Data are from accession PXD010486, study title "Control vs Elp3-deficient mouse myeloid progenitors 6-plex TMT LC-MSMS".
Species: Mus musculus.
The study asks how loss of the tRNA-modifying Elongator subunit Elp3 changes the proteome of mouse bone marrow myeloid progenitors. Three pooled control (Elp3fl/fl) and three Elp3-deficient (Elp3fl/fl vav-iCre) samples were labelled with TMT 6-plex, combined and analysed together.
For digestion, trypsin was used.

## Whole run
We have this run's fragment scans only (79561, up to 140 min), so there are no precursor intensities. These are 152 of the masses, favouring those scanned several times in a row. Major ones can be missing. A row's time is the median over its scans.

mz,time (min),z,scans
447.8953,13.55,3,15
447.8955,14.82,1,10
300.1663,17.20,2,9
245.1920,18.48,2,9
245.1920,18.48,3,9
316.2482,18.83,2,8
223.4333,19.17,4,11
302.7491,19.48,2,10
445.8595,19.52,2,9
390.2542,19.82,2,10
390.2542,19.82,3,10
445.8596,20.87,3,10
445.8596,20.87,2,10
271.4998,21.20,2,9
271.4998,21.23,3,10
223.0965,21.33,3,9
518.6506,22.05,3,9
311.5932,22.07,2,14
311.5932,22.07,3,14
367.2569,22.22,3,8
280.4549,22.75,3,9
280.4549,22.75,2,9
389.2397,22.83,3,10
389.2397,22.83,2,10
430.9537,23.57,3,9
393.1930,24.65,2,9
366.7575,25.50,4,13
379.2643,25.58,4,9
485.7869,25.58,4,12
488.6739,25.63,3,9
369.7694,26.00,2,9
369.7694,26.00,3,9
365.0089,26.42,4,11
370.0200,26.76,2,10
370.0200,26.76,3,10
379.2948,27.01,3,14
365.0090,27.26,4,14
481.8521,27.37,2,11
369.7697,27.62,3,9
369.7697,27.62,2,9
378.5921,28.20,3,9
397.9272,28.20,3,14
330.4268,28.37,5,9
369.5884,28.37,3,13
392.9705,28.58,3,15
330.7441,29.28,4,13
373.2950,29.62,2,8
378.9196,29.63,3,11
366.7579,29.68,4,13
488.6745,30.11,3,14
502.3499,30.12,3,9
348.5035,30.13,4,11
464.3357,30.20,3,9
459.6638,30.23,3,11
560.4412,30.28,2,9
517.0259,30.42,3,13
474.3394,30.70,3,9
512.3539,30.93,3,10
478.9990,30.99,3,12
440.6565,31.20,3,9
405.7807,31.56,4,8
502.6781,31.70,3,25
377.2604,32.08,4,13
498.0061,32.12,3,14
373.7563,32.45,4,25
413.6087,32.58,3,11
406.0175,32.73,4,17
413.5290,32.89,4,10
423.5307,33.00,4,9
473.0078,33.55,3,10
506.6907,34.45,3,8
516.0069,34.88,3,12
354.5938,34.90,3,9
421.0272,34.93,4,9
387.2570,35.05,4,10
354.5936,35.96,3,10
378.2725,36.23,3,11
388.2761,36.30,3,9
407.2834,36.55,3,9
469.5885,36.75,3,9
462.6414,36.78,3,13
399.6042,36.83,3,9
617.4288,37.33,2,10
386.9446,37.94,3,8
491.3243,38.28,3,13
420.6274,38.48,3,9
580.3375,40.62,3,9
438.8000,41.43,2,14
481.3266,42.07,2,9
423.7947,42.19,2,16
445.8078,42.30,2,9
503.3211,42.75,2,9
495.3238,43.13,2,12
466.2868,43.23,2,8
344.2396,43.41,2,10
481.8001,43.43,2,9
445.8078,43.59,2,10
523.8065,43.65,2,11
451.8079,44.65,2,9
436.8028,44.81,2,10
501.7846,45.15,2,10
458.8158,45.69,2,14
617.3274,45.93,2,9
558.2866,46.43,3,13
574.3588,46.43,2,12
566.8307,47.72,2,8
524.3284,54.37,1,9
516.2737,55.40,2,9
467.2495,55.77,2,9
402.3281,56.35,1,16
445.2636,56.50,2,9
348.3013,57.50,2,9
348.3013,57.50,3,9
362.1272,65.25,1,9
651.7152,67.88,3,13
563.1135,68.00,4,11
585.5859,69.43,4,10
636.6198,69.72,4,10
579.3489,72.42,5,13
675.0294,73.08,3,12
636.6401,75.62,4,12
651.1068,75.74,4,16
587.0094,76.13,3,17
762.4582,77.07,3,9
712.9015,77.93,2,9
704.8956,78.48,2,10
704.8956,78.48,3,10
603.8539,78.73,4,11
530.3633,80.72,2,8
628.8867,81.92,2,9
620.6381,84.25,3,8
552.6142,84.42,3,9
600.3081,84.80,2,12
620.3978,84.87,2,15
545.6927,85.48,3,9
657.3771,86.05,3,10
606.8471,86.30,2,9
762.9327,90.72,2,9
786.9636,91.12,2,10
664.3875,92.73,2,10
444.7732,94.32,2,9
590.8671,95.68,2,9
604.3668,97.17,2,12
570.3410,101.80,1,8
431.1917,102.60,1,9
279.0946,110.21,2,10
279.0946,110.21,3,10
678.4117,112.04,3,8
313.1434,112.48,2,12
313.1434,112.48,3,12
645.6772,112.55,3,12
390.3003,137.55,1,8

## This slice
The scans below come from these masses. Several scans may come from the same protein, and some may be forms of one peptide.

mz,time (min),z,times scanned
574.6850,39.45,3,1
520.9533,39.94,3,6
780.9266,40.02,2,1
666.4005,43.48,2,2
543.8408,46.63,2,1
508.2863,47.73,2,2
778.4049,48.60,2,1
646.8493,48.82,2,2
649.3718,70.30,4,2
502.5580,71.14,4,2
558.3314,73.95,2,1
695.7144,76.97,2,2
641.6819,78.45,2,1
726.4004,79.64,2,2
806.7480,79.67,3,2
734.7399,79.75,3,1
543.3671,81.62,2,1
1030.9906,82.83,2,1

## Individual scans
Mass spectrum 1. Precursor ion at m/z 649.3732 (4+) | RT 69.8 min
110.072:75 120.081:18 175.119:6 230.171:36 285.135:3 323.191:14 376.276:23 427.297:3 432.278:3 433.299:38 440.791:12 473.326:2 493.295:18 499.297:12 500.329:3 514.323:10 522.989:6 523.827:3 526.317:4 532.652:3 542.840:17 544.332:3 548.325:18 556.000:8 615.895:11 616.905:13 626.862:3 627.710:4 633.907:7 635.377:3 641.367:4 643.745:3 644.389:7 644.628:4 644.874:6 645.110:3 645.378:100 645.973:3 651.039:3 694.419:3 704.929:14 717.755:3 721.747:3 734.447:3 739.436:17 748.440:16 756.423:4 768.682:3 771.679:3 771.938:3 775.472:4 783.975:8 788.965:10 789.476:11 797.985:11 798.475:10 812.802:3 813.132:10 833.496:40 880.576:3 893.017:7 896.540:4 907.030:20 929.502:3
Labelled peaks: 645.378 -> y4, 110.072 -> immonium H, 833.496 -> b12++, 433.299 -> y2, 230.171 -> intact tag, 376.276 -> y1, 907.030 -> b13++, 120.081 -> immonium F, 548.325 -> y3, 542.840 -> b6++, 739.436 -> b10-H2O++, 748.440 -> b10++, 323.191 -> y4++, 704.929 -> b9++, 499.297 -> b10+++, 440.791 -> b4++, 797.985 -> b11++, 789.476 -> b11-NH3++, 514.323 -> b5++, 788.965 -> b11-H2O++, 556.000 -> b12+++, 644.874 -> parent-H2O++++, 880.576 -> b4, 432.278 -> b8+++, 285.135 -> int HF, 645.110 -> parent-NH3++++, 929.502 -> y6
Possible sequences:
1. [TMT6plex]-VK[TMT6plex]GHFGPINSVAFHPDGK[TMT6plex]	99%

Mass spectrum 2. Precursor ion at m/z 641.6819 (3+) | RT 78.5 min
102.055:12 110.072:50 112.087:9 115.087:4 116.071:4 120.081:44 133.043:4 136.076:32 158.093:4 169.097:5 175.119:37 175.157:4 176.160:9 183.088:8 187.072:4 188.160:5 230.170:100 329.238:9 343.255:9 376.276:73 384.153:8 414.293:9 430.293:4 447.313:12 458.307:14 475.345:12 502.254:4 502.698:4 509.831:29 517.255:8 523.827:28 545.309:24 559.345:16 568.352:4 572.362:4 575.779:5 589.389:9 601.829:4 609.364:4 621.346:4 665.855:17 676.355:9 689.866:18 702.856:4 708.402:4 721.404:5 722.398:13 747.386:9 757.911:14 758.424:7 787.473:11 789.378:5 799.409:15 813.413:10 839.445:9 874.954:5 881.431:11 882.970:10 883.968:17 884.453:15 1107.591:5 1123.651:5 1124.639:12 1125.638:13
Labelled peaks: 230.170 -> intact tag, 175.119 -> y1, 136.076 -> immonium Y, 545.309 -> b3, 689.866 -> y11++, 665.855 -> b9++, 799.409 -> b5-NH3, 757.911 -> b11++, 722.398 -> b10++, 881.431 -> y7, 112.087 -> immonium R-NH3, 329.238 -> b1, 747.386 -> y12++, 839.445 -> b12++, 874.954 -> b13++, 1107.591 -> y9, 721.404 -> y6, 789.378 -> y13-NH3++, 430.293 -> b2, 601.829 -> b8++, 133.043 -> immonium C(cam), 158.093 -> y1-NH3
Possible sequences:
1. [TMT6plex]-VTN[Deamidated]RDIIC[Carbamidomethyl]QIAYAR	99%

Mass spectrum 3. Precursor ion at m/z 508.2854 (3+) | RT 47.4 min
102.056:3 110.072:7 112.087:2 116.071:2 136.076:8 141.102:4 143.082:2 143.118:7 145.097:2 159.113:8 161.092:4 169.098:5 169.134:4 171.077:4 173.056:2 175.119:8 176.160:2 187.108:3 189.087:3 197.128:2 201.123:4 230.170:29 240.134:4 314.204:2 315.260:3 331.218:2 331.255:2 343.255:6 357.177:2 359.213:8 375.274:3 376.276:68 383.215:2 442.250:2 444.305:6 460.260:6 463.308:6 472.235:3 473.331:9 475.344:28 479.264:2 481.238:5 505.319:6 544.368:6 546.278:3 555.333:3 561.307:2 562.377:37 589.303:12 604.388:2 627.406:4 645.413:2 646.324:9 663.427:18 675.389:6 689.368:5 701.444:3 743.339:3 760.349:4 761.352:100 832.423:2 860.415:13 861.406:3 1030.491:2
Labelled peaks: 761.352 -> b5, 376.276 -> y1, 562.377 -> y3, 230.170 -> intact tag, 475.344 -> y2, 663.427 -> y4, 860.415 -> b6, 589.303 -> b3, 646.324 -> b4, 359.213 -> b1, 159.113 -> int SV-CO, 460.260 -> b2, 544.368 -> y3-H2O, 169.098 -> int SV-H2O, 171.077 -> int TS-H2O, 201.123 -> int VT, 161.092 -> int TS-CO, 743.339 -> b5-H2O, 189.087 -> int TS, 187.108 -> int SV, 102.056 -> immonium E, 331.218 -> a1, 173.056 -> int GD, 442.250 -> b2-H2O, 561.307 -> a3, 1030.491 -> b8-H2O, 645.413 -> y4-H2O, 832.423 -> a6
Possible sequences:
1. [TMT6plex]-ETEGDVTSVK[TMT6plex]	99%

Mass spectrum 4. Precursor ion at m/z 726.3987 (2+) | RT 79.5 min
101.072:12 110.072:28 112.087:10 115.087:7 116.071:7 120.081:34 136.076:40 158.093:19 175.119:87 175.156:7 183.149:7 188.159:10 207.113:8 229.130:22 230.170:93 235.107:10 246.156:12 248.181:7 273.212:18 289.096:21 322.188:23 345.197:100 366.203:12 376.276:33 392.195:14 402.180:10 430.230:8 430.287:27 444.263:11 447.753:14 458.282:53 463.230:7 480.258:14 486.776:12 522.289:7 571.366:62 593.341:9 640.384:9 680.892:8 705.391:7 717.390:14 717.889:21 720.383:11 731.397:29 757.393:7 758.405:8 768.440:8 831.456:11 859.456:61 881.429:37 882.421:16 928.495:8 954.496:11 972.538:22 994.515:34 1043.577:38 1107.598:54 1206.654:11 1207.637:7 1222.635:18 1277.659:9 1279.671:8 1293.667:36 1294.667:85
Compared with scan 2, this peptide measures about 471.24 Da lighter. Recurring here: that scan's y1, y7 and y9.
Labelled peaks: 345.197 -> b1, 230.170 -> intact tag, 175.119 -> y1, 571.366 -> b3, 859.456 -> b5, 1107.598 -> y9, 458.282 -> b2, 136.076 -> immonium Y, 1043.577 -> b7, 881.429 -> y7, 994.515 -> y8, 731.397 -> b4, 430.287 -> a2, 972.538 -> b6, 229.130 -> y2-NH3, 717.889 -> parent-NH3++, 289.096 -> int C[Carbamidomethyl]Q, 158.093 -> y1-NH3, 480.258 -> y4, 392.195 -> y3-NH3, 717.390 -> parent-H2O++, 101.072 -> immonium Q, 246.156 -> y2, 831.456 -> a5, 235.107 -> int AY, 112.087 -> immonium R-NH3, 402.180 -> int IC[Carbamidomethyl]Q, 593.341 -> y5, 207.113 -> int AY-CO, 463.230 -> y4-NH3
Possible sequences:
1. [TMT6plex]-DIIC[Carbamidomethyl]QIAYAR	99%

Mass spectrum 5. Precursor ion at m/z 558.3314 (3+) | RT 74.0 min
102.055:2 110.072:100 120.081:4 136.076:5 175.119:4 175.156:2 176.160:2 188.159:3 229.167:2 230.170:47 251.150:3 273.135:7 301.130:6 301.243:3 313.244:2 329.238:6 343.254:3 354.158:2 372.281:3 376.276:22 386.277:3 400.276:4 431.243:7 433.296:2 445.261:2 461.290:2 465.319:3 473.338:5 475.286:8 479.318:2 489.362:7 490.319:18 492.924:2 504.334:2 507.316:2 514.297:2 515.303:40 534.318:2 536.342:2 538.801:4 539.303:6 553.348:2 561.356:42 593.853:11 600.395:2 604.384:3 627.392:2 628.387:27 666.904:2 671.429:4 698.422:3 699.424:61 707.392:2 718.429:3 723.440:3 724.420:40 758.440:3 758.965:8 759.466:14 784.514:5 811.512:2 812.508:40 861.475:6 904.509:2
Labelled peaks: 110.072 -> immonium H, 699.424 -> b5, 230.170 -> intact tag, 561.356 -> y3, 812.508 -> b6, 515.303 -> b3, 724.420 -> y4, 628.387 -> b4, 376.276 -> y1, 490.319 -> y2, 475.286 -> b7++, 273.135 -> int HY-CO, 431.243 -> y5++, 861.475 -> y5, 301.130 -> int HY, 329.238 -> b1, 136.076 -> immonium Y, 784.514 -> a6, 400.276 -> b2, 671.429 -> a5, 301.243 -> a1, 372.281 -> a2, 251.150 -> int LH, 707.392 -> y4-NH3, 600.395 -> a4
Possible sequences:
1. [TMT6plex]-VADIALHYANK[TMT6plex]	99%

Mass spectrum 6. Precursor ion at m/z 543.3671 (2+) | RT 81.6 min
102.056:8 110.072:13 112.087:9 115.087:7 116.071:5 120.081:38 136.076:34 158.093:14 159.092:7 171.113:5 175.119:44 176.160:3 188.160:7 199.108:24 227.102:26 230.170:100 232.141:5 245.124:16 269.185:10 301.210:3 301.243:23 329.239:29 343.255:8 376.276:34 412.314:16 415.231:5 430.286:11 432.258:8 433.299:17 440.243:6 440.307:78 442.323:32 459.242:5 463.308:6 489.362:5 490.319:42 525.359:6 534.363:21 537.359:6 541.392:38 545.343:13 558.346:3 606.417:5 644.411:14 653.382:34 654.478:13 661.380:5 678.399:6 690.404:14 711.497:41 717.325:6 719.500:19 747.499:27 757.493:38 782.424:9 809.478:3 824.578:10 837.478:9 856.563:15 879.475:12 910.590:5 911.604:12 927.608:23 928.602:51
Labelled peaks: 230.170 -> intact tag, 175.119 -> y1, 711.497 -> b5, 757.493 -> y7, 541.392 -> b3, 442.323 -> b2, 329.239 -> b1, 301.243 -> a1, 534.363 -> parent-H2O++, 245.124 -> y2-NH3, 158.093 -> y1-NH3, 644.411 -> y6, 545.343 -> y5, 654.478 -> b4, 824.578 -> b6, 112.087 -> immonium R-NH3, 432.258 -> y4, 415.231 -> y4-NH3
Possible sequences:
1. [TMT6plex]-VLVIGLSR	99%

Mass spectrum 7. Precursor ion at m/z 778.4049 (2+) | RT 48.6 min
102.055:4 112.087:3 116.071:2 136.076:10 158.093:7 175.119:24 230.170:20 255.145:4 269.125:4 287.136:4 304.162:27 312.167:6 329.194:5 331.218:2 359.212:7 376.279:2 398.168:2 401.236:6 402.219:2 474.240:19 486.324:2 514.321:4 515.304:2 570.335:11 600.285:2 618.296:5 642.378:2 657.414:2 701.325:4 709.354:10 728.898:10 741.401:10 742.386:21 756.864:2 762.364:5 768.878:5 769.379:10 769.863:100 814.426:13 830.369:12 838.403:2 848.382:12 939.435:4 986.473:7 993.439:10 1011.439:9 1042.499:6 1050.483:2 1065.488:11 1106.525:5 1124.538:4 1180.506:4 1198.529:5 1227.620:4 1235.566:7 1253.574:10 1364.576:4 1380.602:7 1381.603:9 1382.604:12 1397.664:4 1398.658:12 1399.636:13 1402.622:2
Labelled peaks: 175.119 -> y1, 230.170 -> intact tag, 158.093 -> y1-NH3, 401.236 -> b3, 1042.499 -> y11, 312.167 -> y3-NH3, 329.194 -> y3, 255.145 -> y2-NH3, 514.321 -> b4, 1227.620 -> b12, 701.325 -> y7, 112.087 -> immonium R-NH3, 486.324 -> a4
Possible sequences:
1. [TMT6plex]-GGGLGQGVQ[Deamidated]GDAGPR	60%
2. another sequence or form	40%

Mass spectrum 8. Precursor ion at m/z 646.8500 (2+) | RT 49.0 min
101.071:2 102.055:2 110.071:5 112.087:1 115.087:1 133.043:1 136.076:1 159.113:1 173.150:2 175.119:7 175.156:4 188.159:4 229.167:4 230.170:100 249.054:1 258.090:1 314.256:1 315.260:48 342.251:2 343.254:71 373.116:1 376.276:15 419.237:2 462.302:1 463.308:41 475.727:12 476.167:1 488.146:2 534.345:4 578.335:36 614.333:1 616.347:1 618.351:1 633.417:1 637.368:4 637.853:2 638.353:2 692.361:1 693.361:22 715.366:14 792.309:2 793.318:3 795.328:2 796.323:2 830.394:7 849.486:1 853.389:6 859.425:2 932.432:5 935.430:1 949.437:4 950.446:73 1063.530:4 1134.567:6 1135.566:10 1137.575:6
Labelled peaks: 230.170 -> intact tag, 950.446 -> y6, 343.254 -> b1, 315.260 -> a1, 463.308 -> y2, 578.335 -> y3, 693.361 -> y4, 376.276 -> y1, 715.366 -> b4, 475.727 -> y6++, 830.394 -> b5, 853.389 -> y5, 932.432 -> y6-H2O, 488.146 -> int PC[Carbamidomethyl]N[Deamidated]D, 258.090 -> int PC[Carbamidomethyl], 133.043 -> immonium C(cam), 373.116 -> int PC[Carbamidomethyl]N[Deamidated]
Possible sequences:
1. [TMT6plex]-IPC[Carbamidomethyl]N[Deamidated]DSK[TMT6plex]	99%

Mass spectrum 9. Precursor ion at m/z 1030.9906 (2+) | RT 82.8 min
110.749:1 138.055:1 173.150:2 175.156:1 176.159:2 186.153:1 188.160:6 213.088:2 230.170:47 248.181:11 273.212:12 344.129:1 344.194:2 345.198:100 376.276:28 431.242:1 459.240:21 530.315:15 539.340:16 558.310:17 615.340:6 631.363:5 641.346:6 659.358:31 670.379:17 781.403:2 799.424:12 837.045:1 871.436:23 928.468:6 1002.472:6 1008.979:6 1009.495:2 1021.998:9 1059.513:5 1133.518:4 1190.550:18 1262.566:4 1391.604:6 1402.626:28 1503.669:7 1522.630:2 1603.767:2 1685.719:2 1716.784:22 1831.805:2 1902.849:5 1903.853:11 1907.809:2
Labelled peaks: 345.198 -> b1, 230.170 -> intact tag, 659.358 -> b4, 376.276 -> y1, 1402.626 -> y9, 871.436 -> b6, 1716.784 -> y12, 459.240 -> b2, 1190.550 -> y7, 558.310 -> b3, 670.379 -> y3, 539.340 -> y2, 530.315 -> a3, 799.424 -> y4, 1021.998 -> parent-H2O++, 1503.669 -> y10, 928.468 -> y5, 1002.472 -> b7, 641.346 -> b4-H2O, 1391.604 -> b10, 1059.513 -> y6, 631.363 -> a4, 1262.566 -> b9, 1133.518 -> b8, 1685.719 -> b12, 213.088 -> int PD, 1522.630 -> b11, 781.403 -> y4-H2O, 431.242 -> a2, 344.129 -> int PDM
Possible sequences:
1. [TMT6plex]-N[Deamidated]NVTPDMMEEMYK[TMT6plex]	99%

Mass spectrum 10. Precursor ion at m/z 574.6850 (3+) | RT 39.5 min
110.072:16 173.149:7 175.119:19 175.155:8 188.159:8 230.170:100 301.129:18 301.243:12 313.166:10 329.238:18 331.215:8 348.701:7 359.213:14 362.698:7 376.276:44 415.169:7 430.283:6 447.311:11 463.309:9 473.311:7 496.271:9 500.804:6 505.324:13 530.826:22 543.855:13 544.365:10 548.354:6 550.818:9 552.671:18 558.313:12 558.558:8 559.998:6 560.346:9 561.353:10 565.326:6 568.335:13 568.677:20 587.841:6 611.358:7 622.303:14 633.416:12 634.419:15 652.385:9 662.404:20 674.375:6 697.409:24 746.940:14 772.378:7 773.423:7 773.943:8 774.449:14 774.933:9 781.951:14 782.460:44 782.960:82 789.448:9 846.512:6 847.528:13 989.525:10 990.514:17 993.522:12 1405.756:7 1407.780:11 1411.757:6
Labelled peaks: 230.170 -> intact tag, 376.276 -> y1, 697.409 -> y9++, 530.826 -> b6++, 662.404 -> y4, 568.677 -> parent-H2O+++, 329.238 -> b1, 301.243 -> a1, 447.311 -> y2, 611.358 -> y7++, 473.311 -> b5++, 430.283 -> b2, 548.354 -> y3, 587.841 -> b7++
Possible sequences:
1. [TMT6plex]-VTASK[TMT6plex]DNTAK[TMT6plex]	99%

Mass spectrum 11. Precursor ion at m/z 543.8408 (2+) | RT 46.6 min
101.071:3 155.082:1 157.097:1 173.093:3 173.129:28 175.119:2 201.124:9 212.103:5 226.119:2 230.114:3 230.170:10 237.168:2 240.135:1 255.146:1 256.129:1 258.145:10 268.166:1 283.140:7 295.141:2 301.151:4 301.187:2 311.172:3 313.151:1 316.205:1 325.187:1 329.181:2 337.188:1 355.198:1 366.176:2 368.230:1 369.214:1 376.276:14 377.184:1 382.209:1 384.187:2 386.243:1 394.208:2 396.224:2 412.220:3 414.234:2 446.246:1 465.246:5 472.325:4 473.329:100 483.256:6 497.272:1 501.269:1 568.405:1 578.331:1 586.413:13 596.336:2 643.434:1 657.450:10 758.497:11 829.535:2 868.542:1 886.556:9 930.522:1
Labelled peaks: 473.329 -> y2, 173.129 -> a2, 376.276 -> y1, 586.413 -> y3, 758.497 -> y5, 657.450 -> y4, 258.145 -> b3, 230.170 -> intact tag, 201.124 -> b2, 886.556 -> y7, 483.256 -> b6-H2O, 212.103 -> int GAT-H2O, 301.151 -> int GATA, 230.114 -> int GAT, 311.172 -> b4-H2O, 412.220 -> b5-H2O, 173.093 -> int AT, 329.181 -> b4, 301.187 -> a4, 829.535 -> y6, 596.336 -> b7-H2O, 240.135 -> b3-H2O, 868.542 -> y7-H2O, 501.269 -> b6, 568.405 -> y3-H2O, 157.097 -> int VG, 155.082 -> int AT-H2O
Possible sequences:
1. TVGATALPK[TMT6plex]	99%

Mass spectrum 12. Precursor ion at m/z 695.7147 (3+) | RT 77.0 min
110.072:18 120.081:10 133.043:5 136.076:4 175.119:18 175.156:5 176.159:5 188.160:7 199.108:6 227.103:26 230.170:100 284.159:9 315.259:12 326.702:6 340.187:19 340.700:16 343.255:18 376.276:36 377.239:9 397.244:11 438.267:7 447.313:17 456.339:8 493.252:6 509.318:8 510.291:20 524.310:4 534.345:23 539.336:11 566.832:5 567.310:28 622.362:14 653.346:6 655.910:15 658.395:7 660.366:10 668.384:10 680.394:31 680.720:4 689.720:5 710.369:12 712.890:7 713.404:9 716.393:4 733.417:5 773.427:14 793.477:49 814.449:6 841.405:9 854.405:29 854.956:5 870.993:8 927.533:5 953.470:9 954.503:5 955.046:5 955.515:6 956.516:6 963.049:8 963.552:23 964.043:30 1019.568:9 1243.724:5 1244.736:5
Labelled peaks: 230.170 -> intact tag, 793.477 -> b5, 376.276 -> y1, 680.394 -> b4, 854.405 -> y5, 567.310 -> b3, 534.345 -> y3, 510.291 -> b7++, 340.187 -> int LPE, 110.072 -> immonium H, 447.313 -> y2, 340.700 -> b4++, 397.244 -> b5++, 953.470 -> y6, 1019.568 -> b7, 284.159 -> b3++, 438.267 -> b2, 566.832 -> b8++, 133.043 -> immonium C(cam)
Possible sequences:
1. [TMT6plex]-AHEILPELVC[Carbamidomethyl]C[Carbamidomethyl]SAK[TMT6plex]	99%

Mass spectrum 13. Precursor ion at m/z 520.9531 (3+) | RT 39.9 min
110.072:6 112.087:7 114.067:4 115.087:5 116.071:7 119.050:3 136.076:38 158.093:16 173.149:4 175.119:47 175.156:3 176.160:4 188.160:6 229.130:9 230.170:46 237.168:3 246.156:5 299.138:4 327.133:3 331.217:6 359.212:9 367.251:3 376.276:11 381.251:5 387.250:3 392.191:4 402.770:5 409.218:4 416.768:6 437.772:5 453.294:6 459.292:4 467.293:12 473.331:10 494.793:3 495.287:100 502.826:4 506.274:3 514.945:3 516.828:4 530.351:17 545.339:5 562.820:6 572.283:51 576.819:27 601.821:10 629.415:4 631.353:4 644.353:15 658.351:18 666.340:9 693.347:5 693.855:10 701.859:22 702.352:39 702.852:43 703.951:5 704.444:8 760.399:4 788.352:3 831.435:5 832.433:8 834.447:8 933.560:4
Labelled peaks: 495.287 -> b5++, 572.283 -> y4, 175.119 -> y1, 230.170 -> intact tag, 136.076 -> immonium Y, 576.819 -> b6++, 658.351 -> b7++, 158.093 -> y1-NH3, 601.821 -> y8++, 359.212 -> b1, 229.130 -> y2-NH3, 112.087 -> immonium R-NH3, 331.217 -> a1, 437.772 -> b4++, 246.156 -> y2, 299.138 -> int YY-CO, 392.191 -> y3-NH3, 409.218 -> y3, 387.250 -> b3++, 788.352 -> y6, 514.945 -> parent-H2O+++, 327.133 -> int YY
Possible sequences:
1. [TMT6plex]-EGK[TMT6plex]TDYYAR	99%

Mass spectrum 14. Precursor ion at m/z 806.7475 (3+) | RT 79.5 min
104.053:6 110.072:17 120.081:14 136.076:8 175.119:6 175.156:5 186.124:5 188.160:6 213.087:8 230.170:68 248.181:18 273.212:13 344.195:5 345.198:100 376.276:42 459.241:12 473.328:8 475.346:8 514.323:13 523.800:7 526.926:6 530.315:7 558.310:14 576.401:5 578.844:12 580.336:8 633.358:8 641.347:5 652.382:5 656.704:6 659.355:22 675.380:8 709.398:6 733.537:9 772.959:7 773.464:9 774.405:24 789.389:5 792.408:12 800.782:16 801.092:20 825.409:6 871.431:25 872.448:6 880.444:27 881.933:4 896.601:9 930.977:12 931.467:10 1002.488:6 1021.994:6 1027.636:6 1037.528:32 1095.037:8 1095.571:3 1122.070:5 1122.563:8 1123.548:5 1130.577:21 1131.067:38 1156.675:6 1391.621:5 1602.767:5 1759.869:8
Relative to scan 9, the neutral mass is about 357.25 Da heavier. Recurring here: scan 9's b1, b2, b3, b4, b6, b7, b10 and y1. Shifted by that mass: scan 9's y2 to 896.601 (y3 here), y3 to 1027.636 (y4 here), y4 to 1156.675 (y5 here), y9 to 1759.869 (y10 here).
Labelled peaks: 345.198 -> b1, 230.170 -> intact tag, 376.276 -> y1, 1037.528 -> y13++, 880.444 -> y10++, 871.431 -> b6, 774.405 -> y8++, 659.355 -> b4, 558.310 -> b3, 514.323 -> y4++, 578.844 -> y5++, 459.241 -> b2, 930.977 -> y11++, 896.601 -> y3, 733.537 -> y2, 213.087 -> int PD, 136.076 -> immonium Y, 1759.869 -> y10, 530.315 -> a3, 104.053 -> immonium M, 1002.488 -> b7, 1021.994 -> b13++, 1156.675 -> y5, 1027.636 -> y4, 1391.621 -> b10, 641.347 -> b4-H2O
Possible sequences:
1. [TMT6plex]-N[Deamidated]NVTPDMMEEMYK[TMT6plex]K[TMT6plex]	99%

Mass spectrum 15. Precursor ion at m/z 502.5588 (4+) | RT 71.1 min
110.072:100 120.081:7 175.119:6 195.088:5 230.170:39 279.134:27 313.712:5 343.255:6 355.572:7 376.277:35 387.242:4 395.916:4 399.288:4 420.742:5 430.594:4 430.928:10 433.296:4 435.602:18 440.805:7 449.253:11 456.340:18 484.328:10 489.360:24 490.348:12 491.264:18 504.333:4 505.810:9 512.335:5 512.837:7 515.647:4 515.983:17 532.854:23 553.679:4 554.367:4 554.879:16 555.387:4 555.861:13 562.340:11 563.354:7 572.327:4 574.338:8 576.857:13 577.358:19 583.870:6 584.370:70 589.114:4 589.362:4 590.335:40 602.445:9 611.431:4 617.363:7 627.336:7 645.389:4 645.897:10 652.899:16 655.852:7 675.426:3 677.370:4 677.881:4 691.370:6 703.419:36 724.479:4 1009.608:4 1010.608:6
Labelled peaks: 110.072 -> immonium H, 584.370 -> y6++, 590.335 -> b4, 230.170 -> intact tag, 703.419 -> b5, 376.277 -> y1, 435.602 -> y7+++, 491.264 -> b3, 652.899 -> y7++, 555.861 -> y5++, 562.340 -> a4, 449.253 -> b7++, 440.805 -> y3++, 120.081 -> immonium F, 420.742 -> b6++, 195.088 -> int HG, 572.327 -> b4-H2O, 675.426 -> a5
Possible sequences:
1. [TMT6plex]-SSSVLHGMVFK[TMT6plex]K[TMT6plex]	99%

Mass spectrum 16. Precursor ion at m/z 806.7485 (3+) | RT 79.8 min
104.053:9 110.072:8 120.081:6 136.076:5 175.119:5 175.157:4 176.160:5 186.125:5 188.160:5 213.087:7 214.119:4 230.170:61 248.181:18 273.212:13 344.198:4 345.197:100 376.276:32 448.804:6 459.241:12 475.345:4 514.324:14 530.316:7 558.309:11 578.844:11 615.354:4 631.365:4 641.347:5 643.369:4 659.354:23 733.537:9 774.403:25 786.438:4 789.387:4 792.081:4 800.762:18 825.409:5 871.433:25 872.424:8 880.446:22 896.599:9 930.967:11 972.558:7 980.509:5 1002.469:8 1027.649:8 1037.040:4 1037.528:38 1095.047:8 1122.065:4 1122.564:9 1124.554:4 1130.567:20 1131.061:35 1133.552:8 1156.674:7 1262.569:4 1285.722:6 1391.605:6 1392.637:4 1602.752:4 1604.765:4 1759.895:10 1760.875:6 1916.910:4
The same precursor as scan 14 and at about the same time. Recurring here: scan 14's y4++, y5, y5++, y8++, y10, y10++, y11++ and y13++.
Labelled peaks: 345.197 -> b1, 230.170 -> intact tag, 1037.528 -> y13++, 376.276 -> y1, 774.403 -> y8++, 871.433 -> b6, 659.354 -> b4, 880.446 -> y10++, 514.324 -> y4++, 459.241 -> b2, 930.967 -> y11++, 558.309 -> b3, 578.844 -> y5++, 1759.895 -> y10, 733.537 -> y2, 896.599 -> y3, 104.053 -> immonium M, 1027.649 -> y4, 1002.469 -> b7, 1156.674 -> y5, 213.087 -> int PD, 530.316 -> a3, 448.804 -> y3++, 1285.722 -> y6, 1391.605 -> b10, 641.347 -> b4-H2O, 980.509 -> y12++, 186.125 -> int NV-CO, 136.076 -> immonium Y, 631.365 -> a4, 1262.569 -> b9, 643.369 -> y6++, 214.119 -> int NV
Possible sequences:
1. [TMT6plex]-N[Deamidated]NVTPDMMEEMYK[TMT6plex]K[TMT6plex]	99%

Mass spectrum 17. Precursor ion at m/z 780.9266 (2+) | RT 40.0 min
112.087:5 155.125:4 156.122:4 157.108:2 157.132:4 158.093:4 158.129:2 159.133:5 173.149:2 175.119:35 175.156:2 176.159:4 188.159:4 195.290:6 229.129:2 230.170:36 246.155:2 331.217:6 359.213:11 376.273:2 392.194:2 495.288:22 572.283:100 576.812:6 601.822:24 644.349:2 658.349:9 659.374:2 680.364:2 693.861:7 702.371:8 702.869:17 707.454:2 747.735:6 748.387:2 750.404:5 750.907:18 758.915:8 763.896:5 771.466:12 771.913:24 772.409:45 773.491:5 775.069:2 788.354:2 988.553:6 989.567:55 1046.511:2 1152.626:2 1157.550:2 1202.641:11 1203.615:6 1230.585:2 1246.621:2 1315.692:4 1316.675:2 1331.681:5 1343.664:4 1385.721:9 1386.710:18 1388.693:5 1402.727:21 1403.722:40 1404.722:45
The same neutral mass as scan 13, in a different charge state and at about the same time. Recurring here: scan 13's b5++, b6++, b7++, y1, y2, y4, y6 and y8++.
Labelled peaks: 572.283 -> y4, 989.567 -> b5, 772.409 -> parent-NH3++, 230.170 -> intact tag, 175.119 -> y1, 771.913 -> parent-H2O++, 601.822 -> y8++, 495.288 -> b5++, 1386.710 -> b8, 1202.641 -> y8, 359.213 -> b1, 658.349 -> b7++, 693.861 -> b8++, 576.812 -> b6++, 331.217 -> a1, 112.087 -> immonium R-NH3, 773.491 -> b3, 1315.692 -> b7, 158.093 -> y1-NH3, 246.155 -> y2, 1152.626 -> b6, 229.129 -> y2-NH3, 392.194 -> y3-NH3, 788.354 -> y6, 157.108 -> y1-H2O
Possible sequences:
1. [TMT6plex]-EGK[TMT6plex]TDYYAR	98%

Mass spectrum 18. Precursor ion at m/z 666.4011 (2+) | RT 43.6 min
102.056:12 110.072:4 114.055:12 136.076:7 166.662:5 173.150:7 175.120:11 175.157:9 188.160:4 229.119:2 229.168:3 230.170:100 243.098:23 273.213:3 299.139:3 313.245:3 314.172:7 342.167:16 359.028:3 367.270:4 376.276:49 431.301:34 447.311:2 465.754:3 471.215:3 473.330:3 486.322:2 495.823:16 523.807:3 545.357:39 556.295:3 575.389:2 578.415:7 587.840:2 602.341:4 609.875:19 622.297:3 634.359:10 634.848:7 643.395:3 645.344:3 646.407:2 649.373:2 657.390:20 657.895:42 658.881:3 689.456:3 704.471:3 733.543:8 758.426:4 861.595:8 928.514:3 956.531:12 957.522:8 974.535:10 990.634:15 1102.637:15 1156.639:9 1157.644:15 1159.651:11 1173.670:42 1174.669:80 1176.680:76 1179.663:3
Labelled peaks: 230.170 -> intact tag, 376.276 -> y1, 657.895 -> parent-NH3++, 545.357 -> y5++, 243.098 -> b2, 657.390 -> parent-H2O++, 609.875 -> y6++, 342.167 -> b3, 495.823 -> y4++, 990.634 -> y4, 102.056 -> immonium E, 956.531 -> b6, 114.055 -> b1, 861.595 -> y3, 733.543 -> y2, 314.172 -> a3, 471.215 -> b4
Possible sequences:
1. [Acetyl]-AEVEQK[TMT6plex]K[TMT6plex]	99%

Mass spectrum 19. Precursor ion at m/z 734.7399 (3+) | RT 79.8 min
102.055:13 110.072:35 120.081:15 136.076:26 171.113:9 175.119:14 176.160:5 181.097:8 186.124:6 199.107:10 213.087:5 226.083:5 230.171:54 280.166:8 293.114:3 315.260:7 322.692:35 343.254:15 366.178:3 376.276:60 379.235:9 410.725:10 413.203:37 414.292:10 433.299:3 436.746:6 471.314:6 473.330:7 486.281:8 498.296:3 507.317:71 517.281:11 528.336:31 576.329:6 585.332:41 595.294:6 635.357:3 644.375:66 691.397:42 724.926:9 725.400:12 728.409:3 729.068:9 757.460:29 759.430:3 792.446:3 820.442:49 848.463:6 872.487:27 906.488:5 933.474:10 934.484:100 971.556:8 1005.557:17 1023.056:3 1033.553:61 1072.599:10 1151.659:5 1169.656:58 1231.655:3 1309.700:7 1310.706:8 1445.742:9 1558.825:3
Labelled peaks: 934.484 -> b7, 507.317 -> y2, 644.375 -> y3, 1033.553 -> b8, 376.276 -> y1, 1169.656 -> y8, 230.171 -> intact tag, 820.442 -> b6, 691.397 -> b5, 585.332 -> y8++, 413.203 -> int PTVD, 110.072 -> immonium H, 322.692 -> y3++, 528.336 -> b4, 757.460 -> y4, 872.487 -> y5, 136.076 -> immonium Y, 1005.557 -> a8, 343.254 -> b1, 102.055 -> immonium E, 1072.599 -> y7, 414.292 -> b2, 199.107 -> int PT, 729.068 -> parent-NH3+++, 171.113 -> int PT-CO, 1445.742 -> b12, 379.235 -> y4++, 971.556 -> y6, 181.097 -> int PT-H2O, 486.281 -> y6++, 315.260 -> a1, 436.746 -> y5++, 576.329 -> y8-H2O++, 471.314 -> b3, 906.488 -> a7, 1558.825 -> b13, 366.178 -> int DIH, 792.446 -> a6, 293.114 -> int YE, 1231.655 -> b10
Possible sequences:
1. [TMT6plex]-LAGGYENVPTVDIHMK[TMT6plex]	99%

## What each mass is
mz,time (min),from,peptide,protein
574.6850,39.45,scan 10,[TMT6plex]-VTASK[TMT6plex]DNTAK[TMT6plex],Eif3i
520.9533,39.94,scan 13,[TMT6plex]-EGK[TMT6plex]TDYYAR,Rpl5
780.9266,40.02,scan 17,[TMT6plex]-EGK[TMT6plex]TDYYAR,Rpl5
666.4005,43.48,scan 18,[Acetyl]-AEVEQK[TMT6plex]K[TMT6plex],Rps15
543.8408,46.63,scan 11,TVGATALPK[TMT6plex],Cct8
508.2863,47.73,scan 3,[TMT6plex]-ETEGDVTSVK[TMT6plex],Cct8
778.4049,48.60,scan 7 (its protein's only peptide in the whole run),[TMT6plex]-GGGLGQGVQ[Deamidated]GDAGPR (uncertain),"Yap1, if the peptide is right (rests on one peptide)"
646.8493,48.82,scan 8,[TMT6plex]-IPC[Carbamidomethyl]N[Deamidated]DSK[TMT6plex],Eif3i
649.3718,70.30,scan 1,[TMT6plex]-VK[TMT6plex]GHFGPINSVAFHPDGK[TMT6plex],Eif3i
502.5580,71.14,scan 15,[TMT6plex]-SSSVLHGMVFK[TMT6plex]K[TMT6plex],Cct8
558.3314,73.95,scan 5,[TMT6plex]-VADIALHYANK[TMT6plex],Cct8
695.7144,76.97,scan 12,[TMT6plex]-AHEILPELVC[Carbamidomethyl]C[Carbamidomethyl]SAK[TMT6plex],Cct8
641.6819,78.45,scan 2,[TMT6plex]-VTN[Deamidated]RDIIC[Carbamidomethyl]QIAYAR,Rpl5
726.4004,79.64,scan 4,[TMT6plex]-DIIC[Carbamidomethyl]QIAYAR,Rpl5
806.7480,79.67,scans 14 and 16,[TMT6plex]-N[Deamidated]NVTPDMMEEMYK[TMT6plex]K[TMT6plex],Rpl5
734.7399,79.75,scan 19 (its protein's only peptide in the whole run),[TMT6plex]-LAGGYENVPTVDIHMK[TMT6plex],Plod3 (rests on one peptide)
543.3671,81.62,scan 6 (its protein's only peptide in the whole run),[TMT6plex]-VLVIGLSR,Ints1 (rests on one peptide)
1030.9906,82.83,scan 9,[TMT6plex]-N[Deamidated]NVTPDMMEEMYK[TMT6plex],Rpl5

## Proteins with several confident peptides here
- Scans 1, 8 and 10: 3 peptides of Eukaryotic translation initiation factor 3 subunit I (Eif3i, Q9QZD9). These scans cover residues 142-148, 204-213 and 281-298 of its 325 residues.
- Scans 2, 4, 9, 13, 14, 16 and 17: 5 peptides of Large ribosomal subunit protein uL18 (Rpl5, P47962). These scans cover residues 25-33, 55-68 and 229-242 of its 297 residues.
- Scans 3, 5, 11, 12 and 15: 5 peptides of T-complex protein 1 subunit theta (Cct8, P42932). These scans cover residues 139-152, 214-235, 297-307 and 327-335 of its 548 residues.